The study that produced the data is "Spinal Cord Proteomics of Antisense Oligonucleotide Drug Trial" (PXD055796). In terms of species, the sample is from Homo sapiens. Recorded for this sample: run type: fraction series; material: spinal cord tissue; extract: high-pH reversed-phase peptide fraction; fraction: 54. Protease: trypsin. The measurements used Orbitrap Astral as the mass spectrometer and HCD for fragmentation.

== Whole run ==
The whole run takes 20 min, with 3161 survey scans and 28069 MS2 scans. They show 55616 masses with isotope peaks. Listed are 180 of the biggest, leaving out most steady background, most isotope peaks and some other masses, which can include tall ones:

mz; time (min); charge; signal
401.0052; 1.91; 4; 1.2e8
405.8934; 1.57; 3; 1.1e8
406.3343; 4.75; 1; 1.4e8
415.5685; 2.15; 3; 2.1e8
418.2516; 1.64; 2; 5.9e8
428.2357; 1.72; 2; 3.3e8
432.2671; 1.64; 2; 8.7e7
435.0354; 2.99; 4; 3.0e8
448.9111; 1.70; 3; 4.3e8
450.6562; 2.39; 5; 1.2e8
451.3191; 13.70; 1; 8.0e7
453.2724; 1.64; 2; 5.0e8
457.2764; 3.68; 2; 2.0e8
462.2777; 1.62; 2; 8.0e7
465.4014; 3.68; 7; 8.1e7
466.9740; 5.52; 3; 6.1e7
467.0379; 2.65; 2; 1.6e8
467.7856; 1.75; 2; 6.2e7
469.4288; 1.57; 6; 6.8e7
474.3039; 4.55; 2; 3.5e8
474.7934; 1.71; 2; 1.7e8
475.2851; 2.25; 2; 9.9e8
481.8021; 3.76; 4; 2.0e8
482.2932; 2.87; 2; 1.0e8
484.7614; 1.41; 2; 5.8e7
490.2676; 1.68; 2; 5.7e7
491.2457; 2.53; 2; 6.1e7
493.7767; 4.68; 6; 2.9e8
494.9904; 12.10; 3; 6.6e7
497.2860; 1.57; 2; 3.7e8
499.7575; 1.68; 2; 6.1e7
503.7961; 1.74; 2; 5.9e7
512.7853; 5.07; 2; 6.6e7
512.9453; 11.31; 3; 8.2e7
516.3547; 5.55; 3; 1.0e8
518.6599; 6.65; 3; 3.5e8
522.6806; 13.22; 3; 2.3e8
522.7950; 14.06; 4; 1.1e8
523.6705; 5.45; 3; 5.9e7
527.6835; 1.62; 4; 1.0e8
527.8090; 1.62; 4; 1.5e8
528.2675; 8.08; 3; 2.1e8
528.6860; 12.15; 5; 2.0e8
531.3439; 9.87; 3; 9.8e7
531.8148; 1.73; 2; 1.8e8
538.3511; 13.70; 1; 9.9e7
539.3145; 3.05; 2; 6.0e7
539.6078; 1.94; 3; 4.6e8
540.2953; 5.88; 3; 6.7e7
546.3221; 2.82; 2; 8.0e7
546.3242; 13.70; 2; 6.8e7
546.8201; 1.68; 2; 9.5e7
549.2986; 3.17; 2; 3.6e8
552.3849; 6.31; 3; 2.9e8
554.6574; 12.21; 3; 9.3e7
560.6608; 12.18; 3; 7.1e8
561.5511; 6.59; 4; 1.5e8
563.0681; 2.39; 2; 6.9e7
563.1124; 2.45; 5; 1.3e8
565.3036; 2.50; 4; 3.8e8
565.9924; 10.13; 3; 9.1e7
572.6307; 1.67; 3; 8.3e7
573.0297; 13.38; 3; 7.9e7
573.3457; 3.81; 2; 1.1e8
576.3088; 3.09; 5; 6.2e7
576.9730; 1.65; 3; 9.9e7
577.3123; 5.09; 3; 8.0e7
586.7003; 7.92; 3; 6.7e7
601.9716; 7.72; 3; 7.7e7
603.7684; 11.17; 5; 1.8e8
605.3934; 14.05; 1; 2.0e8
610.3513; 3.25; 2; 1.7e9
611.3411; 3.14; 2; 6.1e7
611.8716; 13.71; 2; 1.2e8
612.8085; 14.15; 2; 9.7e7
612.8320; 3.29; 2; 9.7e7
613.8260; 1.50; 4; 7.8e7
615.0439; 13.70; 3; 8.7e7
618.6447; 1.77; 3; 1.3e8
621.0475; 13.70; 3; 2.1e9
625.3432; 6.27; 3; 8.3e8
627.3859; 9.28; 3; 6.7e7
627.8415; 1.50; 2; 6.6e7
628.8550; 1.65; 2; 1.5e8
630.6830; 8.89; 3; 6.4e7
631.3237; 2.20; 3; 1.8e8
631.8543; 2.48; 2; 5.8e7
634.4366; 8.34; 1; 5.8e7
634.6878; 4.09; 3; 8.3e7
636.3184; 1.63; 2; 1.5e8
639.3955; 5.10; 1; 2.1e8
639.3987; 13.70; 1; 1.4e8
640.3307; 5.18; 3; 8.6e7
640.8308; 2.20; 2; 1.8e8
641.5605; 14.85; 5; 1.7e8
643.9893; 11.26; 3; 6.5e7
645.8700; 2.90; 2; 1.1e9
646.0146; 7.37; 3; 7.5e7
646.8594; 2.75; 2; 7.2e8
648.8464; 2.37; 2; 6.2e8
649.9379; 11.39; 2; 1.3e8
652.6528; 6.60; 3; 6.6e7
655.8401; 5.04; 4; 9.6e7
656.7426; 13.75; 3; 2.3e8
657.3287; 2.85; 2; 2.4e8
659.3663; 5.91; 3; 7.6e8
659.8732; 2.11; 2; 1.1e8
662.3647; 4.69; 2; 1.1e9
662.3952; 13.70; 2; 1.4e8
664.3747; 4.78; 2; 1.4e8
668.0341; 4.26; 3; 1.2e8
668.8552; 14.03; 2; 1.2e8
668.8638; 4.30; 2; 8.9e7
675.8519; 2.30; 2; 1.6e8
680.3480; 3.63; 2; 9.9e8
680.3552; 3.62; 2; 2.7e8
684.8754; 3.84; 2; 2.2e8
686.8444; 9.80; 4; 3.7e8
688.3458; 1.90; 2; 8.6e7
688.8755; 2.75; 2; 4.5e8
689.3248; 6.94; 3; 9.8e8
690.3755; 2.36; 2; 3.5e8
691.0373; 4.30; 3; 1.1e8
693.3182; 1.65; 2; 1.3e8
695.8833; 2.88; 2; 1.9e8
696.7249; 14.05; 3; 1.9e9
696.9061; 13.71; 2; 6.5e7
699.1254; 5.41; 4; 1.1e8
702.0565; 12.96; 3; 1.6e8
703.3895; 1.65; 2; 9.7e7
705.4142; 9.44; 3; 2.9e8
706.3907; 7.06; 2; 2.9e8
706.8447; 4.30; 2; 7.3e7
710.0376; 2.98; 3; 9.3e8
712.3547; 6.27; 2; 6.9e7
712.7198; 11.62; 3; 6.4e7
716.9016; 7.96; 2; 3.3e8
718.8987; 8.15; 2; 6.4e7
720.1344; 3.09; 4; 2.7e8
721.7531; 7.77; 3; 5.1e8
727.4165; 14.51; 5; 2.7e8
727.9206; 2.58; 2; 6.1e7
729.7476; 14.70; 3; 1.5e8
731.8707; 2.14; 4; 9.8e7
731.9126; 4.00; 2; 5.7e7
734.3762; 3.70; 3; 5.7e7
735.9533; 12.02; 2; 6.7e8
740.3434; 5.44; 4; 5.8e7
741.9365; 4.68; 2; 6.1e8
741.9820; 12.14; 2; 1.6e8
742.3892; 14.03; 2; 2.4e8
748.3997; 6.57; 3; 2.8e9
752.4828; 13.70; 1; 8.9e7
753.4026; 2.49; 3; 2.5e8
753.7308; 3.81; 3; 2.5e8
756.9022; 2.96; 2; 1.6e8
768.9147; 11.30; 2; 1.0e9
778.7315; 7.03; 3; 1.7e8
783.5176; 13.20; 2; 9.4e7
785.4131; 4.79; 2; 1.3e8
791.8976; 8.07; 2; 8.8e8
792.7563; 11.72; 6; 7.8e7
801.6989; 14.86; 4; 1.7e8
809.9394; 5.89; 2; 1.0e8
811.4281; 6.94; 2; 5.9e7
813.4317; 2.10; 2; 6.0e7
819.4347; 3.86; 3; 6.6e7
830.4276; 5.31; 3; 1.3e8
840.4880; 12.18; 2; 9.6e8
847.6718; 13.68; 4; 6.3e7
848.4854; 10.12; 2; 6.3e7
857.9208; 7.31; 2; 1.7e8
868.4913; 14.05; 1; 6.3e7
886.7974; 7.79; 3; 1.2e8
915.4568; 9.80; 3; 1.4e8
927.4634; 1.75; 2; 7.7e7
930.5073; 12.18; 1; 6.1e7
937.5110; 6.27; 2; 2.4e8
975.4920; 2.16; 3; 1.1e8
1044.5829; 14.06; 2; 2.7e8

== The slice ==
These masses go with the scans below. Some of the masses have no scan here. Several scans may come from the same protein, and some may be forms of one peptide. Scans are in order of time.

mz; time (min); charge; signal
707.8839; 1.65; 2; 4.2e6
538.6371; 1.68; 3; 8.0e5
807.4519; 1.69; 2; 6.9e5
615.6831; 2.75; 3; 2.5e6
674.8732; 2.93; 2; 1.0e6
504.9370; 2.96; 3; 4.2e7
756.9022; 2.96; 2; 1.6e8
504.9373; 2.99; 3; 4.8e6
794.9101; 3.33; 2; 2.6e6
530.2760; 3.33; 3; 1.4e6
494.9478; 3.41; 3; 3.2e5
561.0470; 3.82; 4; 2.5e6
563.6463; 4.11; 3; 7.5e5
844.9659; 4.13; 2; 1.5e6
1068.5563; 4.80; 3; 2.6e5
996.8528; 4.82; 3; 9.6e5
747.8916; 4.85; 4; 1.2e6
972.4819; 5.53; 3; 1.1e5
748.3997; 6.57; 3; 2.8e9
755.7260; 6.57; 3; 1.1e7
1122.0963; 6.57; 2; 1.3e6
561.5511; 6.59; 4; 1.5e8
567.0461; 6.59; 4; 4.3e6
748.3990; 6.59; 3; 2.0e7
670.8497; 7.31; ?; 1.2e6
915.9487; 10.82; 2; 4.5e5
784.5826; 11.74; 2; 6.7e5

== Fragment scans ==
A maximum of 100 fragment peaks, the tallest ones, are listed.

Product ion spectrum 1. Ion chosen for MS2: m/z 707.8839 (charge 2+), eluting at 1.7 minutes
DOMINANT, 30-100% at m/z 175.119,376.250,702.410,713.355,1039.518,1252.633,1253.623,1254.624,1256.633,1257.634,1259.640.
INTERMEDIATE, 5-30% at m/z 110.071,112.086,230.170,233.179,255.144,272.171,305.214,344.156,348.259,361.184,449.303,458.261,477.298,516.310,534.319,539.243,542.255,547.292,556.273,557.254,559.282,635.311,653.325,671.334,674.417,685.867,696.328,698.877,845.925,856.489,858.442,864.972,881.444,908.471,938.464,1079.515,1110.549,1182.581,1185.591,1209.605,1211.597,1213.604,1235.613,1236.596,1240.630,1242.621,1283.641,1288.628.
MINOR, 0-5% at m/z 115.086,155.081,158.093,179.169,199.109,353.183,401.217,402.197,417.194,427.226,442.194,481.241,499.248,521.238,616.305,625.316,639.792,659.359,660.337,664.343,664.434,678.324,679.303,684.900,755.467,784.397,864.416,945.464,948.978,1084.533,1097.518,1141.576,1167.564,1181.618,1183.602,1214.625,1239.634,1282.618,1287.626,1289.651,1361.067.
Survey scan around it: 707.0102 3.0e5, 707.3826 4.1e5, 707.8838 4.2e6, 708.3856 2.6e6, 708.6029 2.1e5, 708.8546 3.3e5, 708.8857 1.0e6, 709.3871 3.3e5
Assignment: [TMTpro]-ATGPAPGPTGER, probability 0.99
Peak annotations:
  175.119 y1
  361.184 y3
  559.282 y5
  616.305 y6
  713.355 y7
  784.397 y8
  881.444 y9
  938.464 y10
  1039.518 y11
  376.250 b1
  477.298 b2
  534.319 b3
  702.410 b5
  856.489 b7
  158.093 y1-NH3
  344.156 y3-NH3
  542.255 y5-NH3
  696.328 y7-NH3
  864.416 y9-NH3
  516.310 b3-H2O
  348.259 a1
  449.303 a2
  674.417 a5
  698.877 parent-H2O^2
  353.183 int. PGPT
  539.243 int. PGPTGE
  112.086 immonium R-NH3
  305.214 intact tag

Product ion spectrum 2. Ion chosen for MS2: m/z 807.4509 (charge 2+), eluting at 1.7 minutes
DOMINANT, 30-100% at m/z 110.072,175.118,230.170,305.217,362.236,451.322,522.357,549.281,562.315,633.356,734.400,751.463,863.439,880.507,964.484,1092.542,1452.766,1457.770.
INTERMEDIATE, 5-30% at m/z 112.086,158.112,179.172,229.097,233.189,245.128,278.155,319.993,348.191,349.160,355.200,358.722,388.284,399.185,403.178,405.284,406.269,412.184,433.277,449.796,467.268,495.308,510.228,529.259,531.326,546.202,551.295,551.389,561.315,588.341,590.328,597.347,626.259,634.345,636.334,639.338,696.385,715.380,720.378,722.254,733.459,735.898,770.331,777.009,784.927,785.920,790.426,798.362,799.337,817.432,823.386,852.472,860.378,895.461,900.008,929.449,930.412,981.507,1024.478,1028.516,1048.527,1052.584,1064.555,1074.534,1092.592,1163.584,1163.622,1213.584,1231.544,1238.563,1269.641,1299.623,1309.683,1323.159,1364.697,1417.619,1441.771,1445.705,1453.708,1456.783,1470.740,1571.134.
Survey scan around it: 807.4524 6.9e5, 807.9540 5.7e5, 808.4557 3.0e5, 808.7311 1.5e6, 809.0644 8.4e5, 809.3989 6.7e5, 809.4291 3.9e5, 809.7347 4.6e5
Assignment: [TMTpro]-GAEATETQAK[TMTpro], probability 0.99
Peak annotations:
  451.322 y1
  522.357 y2
  751.463 y4
  880.507 y5
  1052.584 y7
  362.236 b1
  433.277 b2
  562.315 b3
  633.356 b4
  734.400 b5
  863.439 b6
  964.484 b7
  1092.542 b8
  1163.584 b9
  733.459 y4-H2O
  1163.622 y8-H2O
  1074.534 b8-H2O
  405.284 a2
  1064.555 a8
  305.217 intact tag

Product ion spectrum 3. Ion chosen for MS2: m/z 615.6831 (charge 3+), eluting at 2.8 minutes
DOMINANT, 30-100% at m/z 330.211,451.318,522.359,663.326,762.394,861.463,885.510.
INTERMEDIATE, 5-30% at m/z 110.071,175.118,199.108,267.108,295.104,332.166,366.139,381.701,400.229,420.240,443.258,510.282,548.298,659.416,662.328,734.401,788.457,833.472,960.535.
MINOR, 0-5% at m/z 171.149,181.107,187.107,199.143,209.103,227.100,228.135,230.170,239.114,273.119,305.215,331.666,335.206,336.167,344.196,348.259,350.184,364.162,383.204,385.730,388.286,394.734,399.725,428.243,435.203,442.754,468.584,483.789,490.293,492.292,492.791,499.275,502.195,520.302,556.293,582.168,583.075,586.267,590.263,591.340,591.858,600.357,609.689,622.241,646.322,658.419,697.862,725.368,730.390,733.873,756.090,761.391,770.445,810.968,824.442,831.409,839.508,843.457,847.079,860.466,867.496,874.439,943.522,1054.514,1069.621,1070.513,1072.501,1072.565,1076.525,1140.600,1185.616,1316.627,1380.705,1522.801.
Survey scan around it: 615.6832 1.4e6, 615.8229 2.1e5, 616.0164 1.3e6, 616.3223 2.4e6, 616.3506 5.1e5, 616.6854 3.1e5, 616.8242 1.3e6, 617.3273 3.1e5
Assignment: [TMTpro]-DQDVVVPEHAK[TMTpro], probability 0.99
Peak annotations:
  451.318 y1
  522.359 y2
  659.416 y3
  330.211 y3^2
  788.457 y4
  394.734 y4^2
  885.510 y5
  443.258 y5^2
  492.791 y6^2
  591.858 y8^2
  420.240 b1
  548.298 b2
  663.326 b3
  762.394 b4
  861.463 b5
  960.535 b6
  697.862 b10^2
  770.445 y4-H2O
  385.730 y4-H2O^2
  867.496 y5-H2O
  483.789 y6-H2O^2
  843.457 b5-H2O
  520.302 a2
  734.401 a4
  833.472 a5
  171.149 int. VV-CO
  181.107 int. HA-CO
  199.108 int. PE-CO
  199.143 int. VV
  209.103 int. HA
  227.100 int. PE
  239.114 int. EH-CO
  267.108 int. EH
  364.162 int. PEH
  110.071 immonium H
  305.215 intact tag

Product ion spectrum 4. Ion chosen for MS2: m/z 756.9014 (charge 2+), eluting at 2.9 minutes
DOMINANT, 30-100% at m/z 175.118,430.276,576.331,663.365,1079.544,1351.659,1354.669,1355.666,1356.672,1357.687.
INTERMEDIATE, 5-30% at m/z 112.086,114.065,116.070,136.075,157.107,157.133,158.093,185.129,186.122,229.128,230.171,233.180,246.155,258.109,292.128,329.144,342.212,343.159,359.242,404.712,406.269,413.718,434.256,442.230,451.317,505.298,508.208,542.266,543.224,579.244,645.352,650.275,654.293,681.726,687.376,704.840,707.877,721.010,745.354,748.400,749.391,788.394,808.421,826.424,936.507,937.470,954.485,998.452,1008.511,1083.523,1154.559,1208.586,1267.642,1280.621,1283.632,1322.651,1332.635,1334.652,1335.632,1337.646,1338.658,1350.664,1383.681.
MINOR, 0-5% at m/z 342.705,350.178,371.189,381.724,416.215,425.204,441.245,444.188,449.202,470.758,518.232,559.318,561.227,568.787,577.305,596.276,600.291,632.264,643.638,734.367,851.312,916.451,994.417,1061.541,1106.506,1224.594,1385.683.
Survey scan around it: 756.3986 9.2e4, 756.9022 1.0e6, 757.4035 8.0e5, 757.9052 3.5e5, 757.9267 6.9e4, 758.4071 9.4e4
Assignment: [TMTpro]-EAASYQEALAR, probability 0.99
Peak annotations:
  175.118 y1
  246.155 y2
  359.242 y3
  430.276 y4
  559.318 y5
  687.376 y6
  937.470 y8
  1008.511 y9
  1079.544 y10
  434.256 b1
  505.298 b2
  576.331 b3
  663.365 b4
  826.424 b5
  954.485 b6
  1083.523 b7
  1154.559 b8
  1267.642 b9
  157.107 y1-H2O
  158.093 y1-NH3
  229.128 y2-NH3
  342.212 y3-NH3
  1061.541 y10-H2O
  645.352 b4-H2O
  808.421 b5-H2O
  329.144 int. QEA
  442.230 int. QEAL
  112.086 immonium R-NH3
  136.075 immonium Y

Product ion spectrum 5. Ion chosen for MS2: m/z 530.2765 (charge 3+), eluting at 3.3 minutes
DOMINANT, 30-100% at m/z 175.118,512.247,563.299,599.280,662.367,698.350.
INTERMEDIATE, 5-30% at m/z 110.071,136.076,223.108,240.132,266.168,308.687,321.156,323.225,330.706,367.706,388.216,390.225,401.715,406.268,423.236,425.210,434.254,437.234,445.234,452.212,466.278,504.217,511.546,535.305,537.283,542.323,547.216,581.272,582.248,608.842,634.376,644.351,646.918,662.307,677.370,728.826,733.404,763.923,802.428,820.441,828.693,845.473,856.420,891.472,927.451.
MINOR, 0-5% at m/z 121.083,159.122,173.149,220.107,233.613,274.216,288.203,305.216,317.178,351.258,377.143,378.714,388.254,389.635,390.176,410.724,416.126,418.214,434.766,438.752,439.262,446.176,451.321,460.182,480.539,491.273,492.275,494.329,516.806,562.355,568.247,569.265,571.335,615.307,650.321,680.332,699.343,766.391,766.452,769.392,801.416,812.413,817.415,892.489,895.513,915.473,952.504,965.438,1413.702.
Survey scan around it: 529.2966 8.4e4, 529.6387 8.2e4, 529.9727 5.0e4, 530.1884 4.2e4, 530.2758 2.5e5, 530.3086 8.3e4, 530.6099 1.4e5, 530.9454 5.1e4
Assignment: [TMTpro]-EEVASAVSSSYR, probability 0.99
Peak annotations:
  175.118 y1
  425.210 y3
  512.247 y4
  599.280 y5
  698.350 y6
  769.392 y7
  856.420 y8
  927.451 y9
  434.254 b1
  563.299 b2
  662.367 b3
  733.404 b4
  820.441 b5
  891.472 b6
  321.156 y2-NH3
  581.272 y5-H2O
  582.248 y5-NH3
  680.332 y6-H2O
  644.351 b3-H2O
  802.428 b5-H2O
  406.268 a1
  535.305 a2
  634.376 a3
  136.076 immonium Y
  305.216 intact tag

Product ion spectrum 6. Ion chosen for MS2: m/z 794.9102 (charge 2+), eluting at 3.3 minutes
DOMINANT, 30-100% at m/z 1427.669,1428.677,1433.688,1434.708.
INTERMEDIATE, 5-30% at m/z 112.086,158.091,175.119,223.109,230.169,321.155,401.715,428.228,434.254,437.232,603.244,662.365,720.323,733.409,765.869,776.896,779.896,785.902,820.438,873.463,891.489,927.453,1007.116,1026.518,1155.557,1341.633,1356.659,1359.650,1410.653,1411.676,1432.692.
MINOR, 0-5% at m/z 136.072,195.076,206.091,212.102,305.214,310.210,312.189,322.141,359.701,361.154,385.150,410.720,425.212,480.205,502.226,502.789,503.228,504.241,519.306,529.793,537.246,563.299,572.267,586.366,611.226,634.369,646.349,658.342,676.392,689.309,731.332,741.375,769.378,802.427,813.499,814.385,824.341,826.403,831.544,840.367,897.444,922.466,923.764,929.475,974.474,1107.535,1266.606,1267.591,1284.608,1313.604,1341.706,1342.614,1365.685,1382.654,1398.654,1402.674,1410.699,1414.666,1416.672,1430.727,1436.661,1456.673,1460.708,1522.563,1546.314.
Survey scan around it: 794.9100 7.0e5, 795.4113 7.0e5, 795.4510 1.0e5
The same neutral mass as scan 5, in a different charge state and at about the same time. The peaks in common include that scan's b3, b4, b5, b6, y1, y3, y7 and y9.
Assignment: [TMTpro]-EEVASAVSSSYR, probability 0.99
Peak annotations:
  175.119 y1
  425.212 y3
  769.378 y7
  927.453 y9
  1026.518 y10
  1155.557 y11
  434.254 b1
  563.299 b2
  662.365 b3
  733.409 b4
  820.438 b5
  891.489 b6
  158.091 y1-NH3
  321.155 y2-NH3
  802.427 b5-H2O
  873.463 b6-H2O
  634.369 a3
  785.902 parent-H2O^2
  112.086 immonium R-NH3
  305.214 intact tag

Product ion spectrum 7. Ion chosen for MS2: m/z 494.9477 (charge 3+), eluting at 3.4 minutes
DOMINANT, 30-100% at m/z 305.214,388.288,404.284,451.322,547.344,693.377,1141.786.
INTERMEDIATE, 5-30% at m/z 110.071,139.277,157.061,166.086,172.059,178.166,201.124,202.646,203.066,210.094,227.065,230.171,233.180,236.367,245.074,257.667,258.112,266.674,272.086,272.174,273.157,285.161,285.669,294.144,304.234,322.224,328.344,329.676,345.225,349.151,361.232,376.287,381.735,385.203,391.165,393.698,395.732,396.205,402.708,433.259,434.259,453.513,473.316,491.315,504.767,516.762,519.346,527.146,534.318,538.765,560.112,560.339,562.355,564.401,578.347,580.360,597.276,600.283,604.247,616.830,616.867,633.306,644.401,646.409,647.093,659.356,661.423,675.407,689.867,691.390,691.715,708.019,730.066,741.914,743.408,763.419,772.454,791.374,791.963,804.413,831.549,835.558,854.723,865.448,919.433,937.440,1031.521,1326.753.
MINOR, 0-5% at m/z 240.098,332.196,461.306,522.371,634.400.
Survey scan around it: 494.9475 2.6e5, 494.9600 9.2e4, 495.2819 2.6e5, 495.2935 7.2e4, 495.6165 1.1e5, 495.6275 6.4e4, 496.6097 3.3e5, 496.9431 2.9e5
Assignment: [TMTpro]-VSSDED[Dehydrated]LK[TMTpro], probability 0.50 or [TMTpro]-VSSDE[Dehydrated]DLK[TMTpro], probability 0.40
Peak annotations (best match):
  451.322 y1
  564.401 y2
  661.423 y3
  395.732 y4^2
  404.284 b1
  491.315 b2
  578.347 b3
  693.377 b4
  919.433 b6
  644.401 y3-NH3
  772.454 y4-H2O
  560.339 b3-H2O
  804.413 b5-H2O
  376.287 a1
  741.914 parent^2
  305.214 intact tag

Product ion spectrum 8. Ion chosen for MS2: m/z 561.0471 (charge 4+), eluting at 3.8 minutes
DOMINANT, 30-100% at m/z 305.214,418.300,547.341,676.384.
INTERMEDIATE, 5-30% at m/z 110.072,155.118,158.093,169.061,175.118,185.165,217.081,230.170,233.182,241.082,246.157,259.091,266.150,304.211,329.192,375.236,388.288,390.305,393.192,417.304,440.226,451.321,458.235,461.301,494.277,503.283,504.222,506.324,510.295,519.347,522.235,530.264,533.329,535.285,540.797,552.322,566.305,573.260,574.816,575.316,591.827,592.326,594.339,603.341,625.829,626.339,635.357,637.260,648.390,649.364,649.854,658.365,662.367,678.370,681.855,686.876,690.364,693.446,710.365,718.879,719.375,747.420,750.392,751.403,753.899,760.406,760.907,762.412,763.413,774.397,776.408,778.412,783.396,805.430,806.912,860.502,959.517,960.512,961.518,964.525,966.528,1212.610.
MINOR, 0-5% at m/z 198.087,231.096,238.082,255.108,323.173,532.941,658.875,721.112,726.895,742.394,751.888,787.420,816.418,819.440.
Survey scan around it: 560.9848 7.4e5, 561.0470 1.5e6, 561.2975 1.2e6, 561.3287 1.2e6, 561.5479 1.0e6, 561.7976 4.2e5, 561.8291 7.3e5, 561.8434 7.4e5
Assignment: [TMTpro]-LEEEGQS[Dehydrated]LK[TMTpro]DEM[Oxidation]AR, probability 0.90
Peak annotations:
  175.118 y1
  246.157 y2
  393.192 y3
  522.235 y4
  637.260 y5
  535.285 y6^2
  591.827 y7^2
  626.339 y8^2
  690.364 y9^2
  718.879 y10^2
  783.396 y11^2
  418.300 b1
  547.341 b2
  676.384 b3
  805.430 b4
  158.093 y1-NH3
  329.192 y3-CH4SO
  458.235 y4-CH4SO
  504.222 y4-H2O
  573.260 y5-CH4SO
  503.283 y6-CH4SO^2
  594.339 y8-CH4SO^2
  681.855 y9-NH3^2
  686.876 y10-CH4SO^2
  710.365 y10-NH3^2
  751.403 y11-CH4SO^2
  774.397 y11-H2O^2
  658.365 b3-H2O
  787.420 b4-H2O
  390.305 a1
  519.347 a2
  648.390 a3
  255.108 int. GQS[Dehydrated]
  305.214 intact tag
  592.326 y7^2 M+1

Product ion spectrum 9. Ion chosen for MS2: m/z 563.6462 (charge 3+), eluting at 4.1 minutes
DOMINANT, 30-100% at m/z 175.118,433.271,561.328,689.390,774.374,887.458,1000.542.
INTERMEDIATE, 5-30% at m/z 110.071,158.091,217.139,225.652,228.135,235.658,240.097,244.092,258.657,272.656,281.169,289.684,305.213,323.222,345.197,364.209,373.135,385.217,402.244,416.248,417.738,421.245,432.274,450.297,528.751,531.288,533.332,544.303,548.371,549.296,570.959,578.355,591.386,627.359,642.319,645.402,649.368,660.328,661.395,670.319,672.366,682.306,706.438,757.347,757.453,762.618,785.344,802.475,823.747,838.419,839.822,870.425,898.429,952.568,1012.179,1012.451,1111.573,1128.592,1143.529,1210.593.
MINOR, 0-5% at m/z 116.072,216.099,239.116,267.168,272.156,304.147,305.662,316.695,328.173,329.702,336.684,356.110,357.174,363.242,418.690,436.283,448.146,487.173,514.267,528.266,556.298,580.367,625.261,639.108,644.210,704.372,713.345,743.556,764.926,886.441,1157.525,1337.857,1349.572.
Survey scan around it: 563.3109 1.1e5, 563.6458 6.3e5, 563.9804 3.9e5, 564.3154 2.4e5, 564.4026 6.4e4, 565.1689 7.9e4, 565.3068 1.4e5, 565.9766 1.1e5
Assignment: [TMTpro]-QQQLLNEENLR, probability 0.99
Peak annotations:
  175.118 y1
  402.244 y3
  531.288 y4
  660.328 y5
  774.374 y6
  887.458 y7
  1000.542 y8
  1128.592 y9
  433.271 b1
  561.328 b2
  689.390 b3
  802.475 b4
  158.091 y1-NH3
  385.217 y3-NH3
  514.267 y4-NH3
  642.319 y5-H2O
  757.347 y6-NH3
  870.425 y7-NH3
  1111.573 y9-NH3
  556.298 y9-NH3^2
  544.303 b2-NH3
  672.366 b3-NH3
  533.332 a2
  661.395 a3
  216.099 int. NE-CO
  228.135 int. LN
  244.092 int. NE
  357.174 int. LNE
  373.135 int. NEE
  487.173 int. NEEN
  305.213 intact tag

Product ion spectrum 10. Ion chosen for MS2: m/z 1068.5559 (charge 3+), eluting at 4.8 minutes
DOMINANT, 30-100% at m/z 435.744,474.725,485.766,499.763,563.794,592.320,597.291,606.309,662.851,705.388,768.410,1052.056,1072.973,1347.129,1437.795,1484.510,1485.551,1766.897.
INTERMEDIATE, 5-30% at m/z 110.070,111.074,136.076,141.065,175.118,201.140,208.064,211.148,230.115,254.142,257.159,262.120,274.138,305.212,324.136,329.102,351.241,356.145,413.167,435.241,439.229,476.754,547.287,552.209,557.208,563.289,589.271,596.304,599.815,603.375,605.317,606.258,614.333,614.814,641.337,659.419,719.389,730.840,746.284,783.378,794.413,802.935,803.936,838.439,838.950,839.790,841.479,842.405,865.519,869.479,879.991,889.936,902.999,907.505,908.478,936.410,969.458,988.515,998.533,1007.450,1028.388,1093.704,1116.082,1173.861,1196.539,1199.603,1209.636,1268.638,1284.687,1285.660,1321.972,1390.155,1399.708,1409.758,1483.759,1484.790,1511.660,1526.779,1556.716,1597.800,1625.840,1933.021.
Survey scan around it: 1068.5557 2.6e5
Assignment: [TMTpro]-AEGLGHEQTPLPAAQAQVQ[Deamidated]ATGPEAGRGR picked at isotope +1, probability 0.45 or [TMTpro]-AEGLGHEQTPLPAAQAQ[Deamidated]VQATGPEAGRGR picked at isotope +1, probability 0.15 or [TMTpro]-AEGLGHEQTPLPAAQ[Deamidated]AQVQATGPEAGRGR picked at isotope +1, probability 0.10 or something unlisted, probability 0.30
Peak annotations (best match):
  175.118 y1
  1199.603 y12
  1526.779 y15
  1597.800 y16
  988.515 y20^2
  869.479 b6
  435.241 b6^2
  998.533 b7
  499.763 b7^2
  563.794 b8^2
  662.851 b10^2
  719.389 b11^2
  838.950 b14^2
  1052.056 b18^2
  605.317 b9-H2O^2
  794.413 b13-H2O^2
  1399.708 b26-NH3^2
  841.479 a6
  230.115 int. ATG
  439.229 int. PAAQA
  110.070 immonium H
  305.212 intact tag
  435.744 b6^2 M+1

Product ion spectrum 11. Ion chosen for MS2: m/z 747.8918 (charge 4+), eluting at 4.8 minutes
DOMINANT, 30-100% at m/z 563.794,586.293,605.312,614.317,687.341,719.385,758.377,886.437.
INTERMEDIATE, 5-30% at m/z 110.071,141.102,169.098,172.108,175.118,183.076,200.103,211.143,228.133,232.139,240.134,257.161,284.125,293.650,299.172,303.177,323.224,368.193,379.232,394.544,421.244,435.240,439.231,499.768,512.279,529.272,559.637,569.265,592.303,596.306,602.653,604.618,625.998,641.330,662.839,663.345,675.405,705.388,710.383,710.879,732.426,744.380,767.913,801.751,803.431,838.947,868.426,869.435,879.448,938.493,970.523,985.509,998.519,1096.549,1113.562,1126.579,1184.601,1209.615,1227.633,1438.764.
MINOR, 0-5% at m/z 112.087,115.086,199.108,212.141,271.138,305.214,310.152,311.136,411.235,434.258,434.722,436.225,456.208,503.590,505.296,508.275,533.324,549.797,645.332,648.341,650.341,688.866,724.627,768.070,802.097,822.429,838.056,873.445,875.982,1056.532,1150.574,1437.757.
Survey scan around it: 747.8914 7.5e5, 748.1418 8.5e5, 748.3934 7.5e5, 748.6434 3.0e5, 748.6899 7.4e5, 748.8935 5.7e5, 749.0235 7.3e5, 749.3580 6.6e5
Assignment: [TMTpro]-AEGLGHEQTPLPAAQAQVQATGPEAGR, probability 0.99
Peak annotations:
  175.118 y1
  232.139 y2
  303.177 y3
  529.272 y5
  586.293 y6
  293.650 y6^2
  687.341 y7
  758.377 y8
  886.437 y9
  985.509 y10
  1113.562 y11
  1184.601 y12
  505.296 b2
  675.405 b4
  732.426 b5
  435.240 b6^2
  998.519 b7
  499.768 b7^2
  1126.579 b8
  563.794 b8^2
  1227.633 b9
  614.317 b9^2
  662.839 b10^2
  1437.757 b11
  719.385 b11^2
  767.913 b12^2
  803.431 b13^2
  838.947 b14^2
  938.493 b16^2
  569.265 y6-NH3
  868.426 y9-H2O
  1209.615 b9-H2O
  605.312 b9-H2O^2
  710.383 b11-H2O^2
  710.879 b11-NH3^2
  970.523 a7
  141.102 int. PA-CO
  169.098 int. PA
  172.108 int. AQ-CO
  199.108 int. TP
  200.103 int. AQ
  211.143 int. PL
  228.133 int. QV
  240.134 int. PAA
  271.138 int. AAQ
  284.125 int. GPE
  299.172 int. AQV
  368.193 int. PAAQ
  379.232 int. PLPA
  439.231 int. PAAQA
  456.208 int. EQTP
  110.071 immonium H
  112.087 immonium R-NH3
  305.214 intact tag
  663.345 b10^2 M+1
  1438.764 b11 M+1

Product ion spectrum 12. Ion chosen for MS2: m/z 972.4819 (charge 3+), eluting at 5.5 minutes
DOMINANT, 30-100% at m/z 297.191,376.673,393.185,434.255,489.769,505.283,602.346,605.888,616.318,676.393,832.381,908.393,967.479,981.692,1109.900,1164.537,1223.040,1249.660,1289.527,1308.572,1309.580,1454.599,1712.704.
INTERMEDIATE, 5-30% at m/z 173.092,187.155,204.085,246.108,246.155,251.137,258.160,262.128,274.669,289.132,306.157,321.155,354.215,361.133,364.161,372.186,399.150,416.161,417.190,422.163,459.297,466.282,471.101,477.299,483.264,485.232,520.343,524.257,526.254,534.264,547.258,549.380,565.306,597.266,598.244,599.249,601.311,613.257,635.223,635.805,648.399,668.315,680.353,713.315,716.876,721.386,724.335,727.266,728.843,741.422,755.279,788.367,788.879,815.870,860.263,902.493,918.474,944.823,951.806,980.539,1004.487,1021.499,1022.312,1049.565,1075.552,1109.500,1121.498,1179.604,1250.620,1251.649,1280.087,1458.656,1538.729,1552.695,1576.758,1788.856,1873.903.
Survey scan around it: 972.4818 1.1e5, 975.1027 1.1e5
Assignment: [TMTpro]-EPAAGPGRSGPGPGLGSGSTSGPADSVMR picked at isotope +2, probability 0.45 or something unlisted, probability 0.55
Peak annotations:
  306.157 y2
  832.381 y8
  1164.537 y12
  1308.572 y14
  788.367 y17^2
  1873.903 y21
  434.255 b1
  602.346 b3
  289.132 y2-NH3
  1309.580 y14 M+1

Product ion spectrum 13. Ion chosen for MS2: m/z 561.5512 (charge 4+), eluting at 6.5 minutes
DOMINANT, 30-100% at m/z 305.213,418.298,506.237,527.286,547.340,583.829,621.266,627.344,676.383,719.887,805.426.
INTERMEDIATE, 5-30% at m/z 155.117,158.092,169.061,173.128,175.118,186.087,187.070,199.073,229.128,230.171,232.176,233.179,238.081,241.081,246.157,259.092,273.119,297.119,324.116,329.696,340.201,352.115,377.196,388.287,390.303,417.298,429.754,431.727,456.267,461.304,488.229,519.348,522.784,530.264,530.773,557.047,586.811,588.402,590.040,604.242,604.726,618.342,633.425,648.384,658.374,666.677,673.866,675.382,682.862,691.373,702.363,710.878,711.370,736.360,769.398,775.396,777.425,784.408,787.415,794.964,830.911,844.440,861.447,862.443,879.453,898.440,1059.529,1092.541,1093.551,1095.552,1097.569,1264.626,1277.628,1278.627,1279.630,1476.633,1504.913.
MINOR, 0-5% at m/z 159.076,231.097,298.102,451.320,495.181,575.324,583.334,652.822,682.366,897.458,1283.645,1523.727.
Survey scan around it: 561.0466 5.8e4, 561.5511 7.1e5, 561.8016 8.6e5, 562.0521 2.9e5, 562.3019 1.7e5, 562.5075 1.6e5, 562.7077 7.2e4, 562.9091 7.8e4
Against scan 8, the neutral mass is about 2.02 Da heavier. Shared peaks include that scan's b1, b2, b3, b4, y1 and y2. Moved by the same mass, divided by the ion's charge: scan 8's y8^2 to 627.344, y9^2 to 691.373, y10^2 to 719.887, y11^2 to 784.408.
Assignment: [TMTpro]-LEEEGQSLK[TMTpro]DEMAR, probability 0.99
Peak annotations:
  175.118 y1
  246.157 y2
  377.196 y3
  506.237 y4
  621.266 y5
  527.286 y6^2
  583.829 y7^2
  627.344 y8^2
  691.373 y9^2
  719.887 y10^2
  784.408 y11^2
  418.298 b1
  547.340 b2
  676.383 b3
  805.426 b4
  862.443 b5
  158.092 y1-NH3
  229.128 y2-NH3
  488.229 y4-H2O
  604.242 y5-NH3
  618.342 y8-H2O^2
  682.366 y9-H2O^2
  682.862 y9-NH3^2
  710.878 y10-H2O^2
  711.370 y10-NH3^2
  775.396 y11-H2O^2
  658.374 b3-H2O
  787.415 b4-H2O
  844.440 b5-H2O
  1059.529 b7-H2O
  390.303 a1
  519.348 a2
  648.384 a3
  777.425 a4
  557.047 parent-H2O^4
  159.076 int. EG-CO
  169.061 int. EG-H2O
  186.087 int. GQ
  187.070 int. EG
  231.097 int. EE-CO
  241.081 int. EE-H2O
  259.092 int. EE
  273.119 int. GQS
  633.425 int. SLK[TMTpro]
  305.213 intact tag

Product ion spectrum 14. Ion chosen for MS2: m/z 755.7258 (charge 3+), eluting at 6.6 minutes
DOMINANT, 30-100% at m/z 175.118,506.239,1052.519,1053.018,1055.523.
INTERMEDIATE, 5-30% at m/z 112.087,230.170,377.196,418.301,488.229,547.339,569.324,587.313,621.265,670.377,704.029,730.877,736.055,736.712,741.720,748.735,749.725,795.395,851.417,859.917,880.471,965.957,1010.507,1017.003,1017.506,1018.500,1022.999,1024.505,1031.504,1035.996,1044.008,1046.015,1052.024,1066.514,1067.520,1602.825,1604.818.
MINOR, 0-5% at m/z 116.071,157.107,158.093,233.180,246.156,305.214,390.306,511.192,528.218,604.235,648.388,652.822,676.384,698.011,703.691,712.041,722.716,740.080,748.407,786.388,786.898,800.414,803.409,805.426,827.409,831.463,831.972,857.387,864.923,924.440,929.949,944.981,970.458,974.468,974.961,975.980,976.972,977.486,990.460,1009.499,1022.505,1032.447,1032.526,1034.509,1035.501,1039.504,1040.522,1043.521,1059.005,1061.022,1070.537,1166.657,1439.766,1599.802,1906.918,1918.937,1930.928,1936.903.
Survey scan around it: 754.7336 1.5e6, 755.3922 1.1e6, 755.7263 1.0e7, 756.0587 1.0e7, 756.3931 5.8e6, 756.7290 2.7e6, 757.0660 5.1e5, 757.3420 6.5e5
Against scan 13, this peptide measures about 21.98 Da heavier. The peaks in common include scan 13's b1, b2, b3, y1, y2, y3, y4 and y5. Shifted by that mass, divided by the ion's charge: that scan's b4 to 827.409, y11^2 to 795.395.
Assignment: [TMTpro]-LEEEGQSLK[TMTpro]DEMAR and a sodium ion in place of a proton (+21.982 Da), position not fixed by the fragments, probability 0.90
Peak annotations:
  175.118 y1
  246.156 y2
  377.196 y3
  506.239 y4
  621.265 y5
  1166.657 y7
  795.395 y11^2
  859.917 y12^2
  924.440 y13^2
  418.301 b1
  547.339 b2
  676.384 b3
  827.409 b4
  880.471 b10^2
  944.981 b11^2
  1010.507 b12^2
  157.107 y1-H2O
  158.093 y1-NH3
  488.229 y4-H2O
  604.235 y5-NH3
  786.388 y11-H2O^2
  390.306 a1
  648.388 a3
  749.725 parent-H2O^3
  112.087 immonium R-NH3
  305.214 intact tag

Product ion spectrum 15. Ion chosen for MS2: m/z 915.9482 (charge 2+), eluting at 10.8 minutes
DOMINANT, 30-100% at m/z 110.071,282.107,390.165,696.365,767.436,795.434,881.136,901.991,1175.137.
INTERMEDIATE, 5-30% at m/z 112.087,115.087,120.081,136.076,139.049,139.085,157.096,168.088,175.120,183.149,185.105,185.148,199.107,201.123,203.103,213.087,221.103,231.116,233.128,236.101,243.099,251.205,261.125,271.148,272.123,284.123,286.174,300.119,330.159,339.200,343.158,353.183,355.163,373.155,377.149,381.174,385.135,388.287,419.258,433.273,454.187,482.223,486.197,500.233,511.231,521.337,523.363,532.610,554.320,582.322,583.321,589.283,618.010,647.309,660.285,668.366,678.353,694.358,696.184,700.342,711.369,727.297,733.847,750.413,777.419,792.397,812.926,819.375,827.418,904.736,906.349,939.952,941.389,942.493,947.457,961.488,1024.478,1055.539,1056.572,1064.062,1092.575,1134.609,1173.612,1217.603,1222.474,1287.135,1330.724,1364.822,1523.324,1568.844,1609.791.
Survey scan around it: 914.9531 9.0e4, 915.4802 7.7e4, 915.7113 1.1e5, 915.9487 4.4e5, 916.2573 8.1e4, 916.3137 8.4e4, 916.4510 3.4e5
Assignment: [TMTpro]-NYNVPYEPDSVVM, probability 0.99
Peak annotations:
  647.309 y6
  419.258 b1
  582.322 b2
  696.365 b3
  795.434 b4
  231.116 y2-H2O
  678.353 b3-H2O
  777.419 b4-H2O
  668.366 a3
  767.436 a4
  282.107 int. PDS-H2O
  286.174 int. SVV
  300.119 int. PDS
  390.165 int. PYE
  136.076 immonium Y

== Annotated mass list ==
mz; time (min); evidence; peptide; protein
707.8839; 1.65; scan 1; [TMTpro]-ATGPAPGPTGER; MAP6
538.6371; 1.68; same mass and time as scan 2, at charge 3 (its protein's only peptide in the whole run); [TMTpro]-GAEATETQAK[TMTpro]; TGFBRAP1 (rests on one peptide)
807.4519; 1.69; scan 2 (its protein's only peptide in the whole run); [TMTpro]-GAEATETQAK[TMTpro]; TGFBRAP1 (rests on one peptide)
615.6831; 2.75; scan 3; [TMTpro]-DQDVVVPEHAK[TMTpro]; MAP6
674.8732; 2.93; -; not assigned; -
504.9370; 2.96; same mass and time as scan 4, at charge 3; [TMTpro]-EAASYQEALAR; GFAP
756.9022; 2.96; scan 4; [TMTpro]-EAASYQEALAR; GFAP
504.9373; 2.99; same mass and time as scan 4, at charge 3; [TMTpro]-EAASYQEALAR; GFAP
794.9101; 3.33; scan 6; [TMTpro]-EEVASAVSSSYR; MAP6
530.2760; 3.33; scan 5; [TMTpro]-EEVASAVSSSYR; MAP6
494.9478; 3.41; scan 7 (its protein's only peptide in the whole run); [TMTpro]-VSSDED[Dehydrated]LK[TMTpro] (site uncertain); SNX5 (rests on one peptide)
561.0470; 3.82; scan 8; [TMTpro]-LEEEGQS[Dehydrated]LK[TMTpro]DEM[Oxidation]AR; GFAP
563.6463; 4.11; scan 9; [TMTpro]-QQQLLNEENLR; ATAD3A (or a close relative)
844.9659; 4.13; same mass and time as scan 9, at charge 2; [TMTpro]-QQQLLNEENLR; ATAD3A (or a close relative)
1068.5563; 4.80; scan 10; [TMTpro]-AEGLGHEQTPLPAAQAQVQ[Deamidated]ATGPEAGRGR picked at isotope +1 (only a guess); MAP6, if the peptide is right
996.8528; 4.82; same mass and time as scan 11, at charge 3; [TMTpro]-AEGLGHEQTPLPAAQAQVQATGPEAGR; MAP6
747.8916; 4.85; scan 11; [TMTpro]-AEGLGHEQTPLPAAQAQVQATGPEAGR; MAP6
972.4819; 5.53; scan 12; [TMTpro]-EPAAGPGRSGPGPGLGSGSTSGPADSVMR picked at isotope +2 (only a guess); MAP6, if the peptide is right
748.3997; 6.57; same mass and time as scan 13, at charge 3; [TMTpro]-LEEEGQSLK[TMTpro]DEMAR; GFAP
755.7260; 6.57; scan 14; [TMTpro]-LEEEGQSLK[TMTpro]DEMAR, carrying a sodium ion in place of a proton (+21.982 Da) at an undetermined site; GFAP
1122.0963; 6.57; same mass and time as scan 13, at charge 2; [TMTpro]-LEEEGQSLK[TMTpro]DEMAR; GFAP
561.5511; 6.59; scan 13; [TMTpro]-LEEEGQSLK[TMTpro]DEMAR; GFAP
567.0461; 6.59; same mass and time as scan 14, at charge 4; [TMTpro]-LEEEGQSLK[TMTpro]DEMAR with a sodium ion in place of a proton (+21.982 Da) (unlocalised); GFAP
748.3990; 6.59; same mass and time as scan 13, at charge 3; [TMTpro]-LEEEGQSLK[TMTpro]DEMAR; GFAP
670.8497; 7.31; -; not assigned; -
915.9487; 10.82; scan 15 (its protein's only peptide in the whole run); [TMTpro]-NYNVPYEPDSVVM; IST1 (rests on one peptide)
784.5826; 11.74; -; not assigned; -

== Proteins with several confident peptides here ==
- Scans 1, 3, 5, 6 and 11: 4 peptides of Microtubule-associated protein 6 (MAP6, Q96JE9). These scans cover residues 82-93, 251-277, 291-302 and 682-692 of its 813 residues. Scans 10 and 12 may belong here too.
- Scans 4, 8, 13 and 14: 2 peptides of Glial fibrillary acidic protein (GFAP, P14136). These scans cover residues 320-344 of its 432 residues.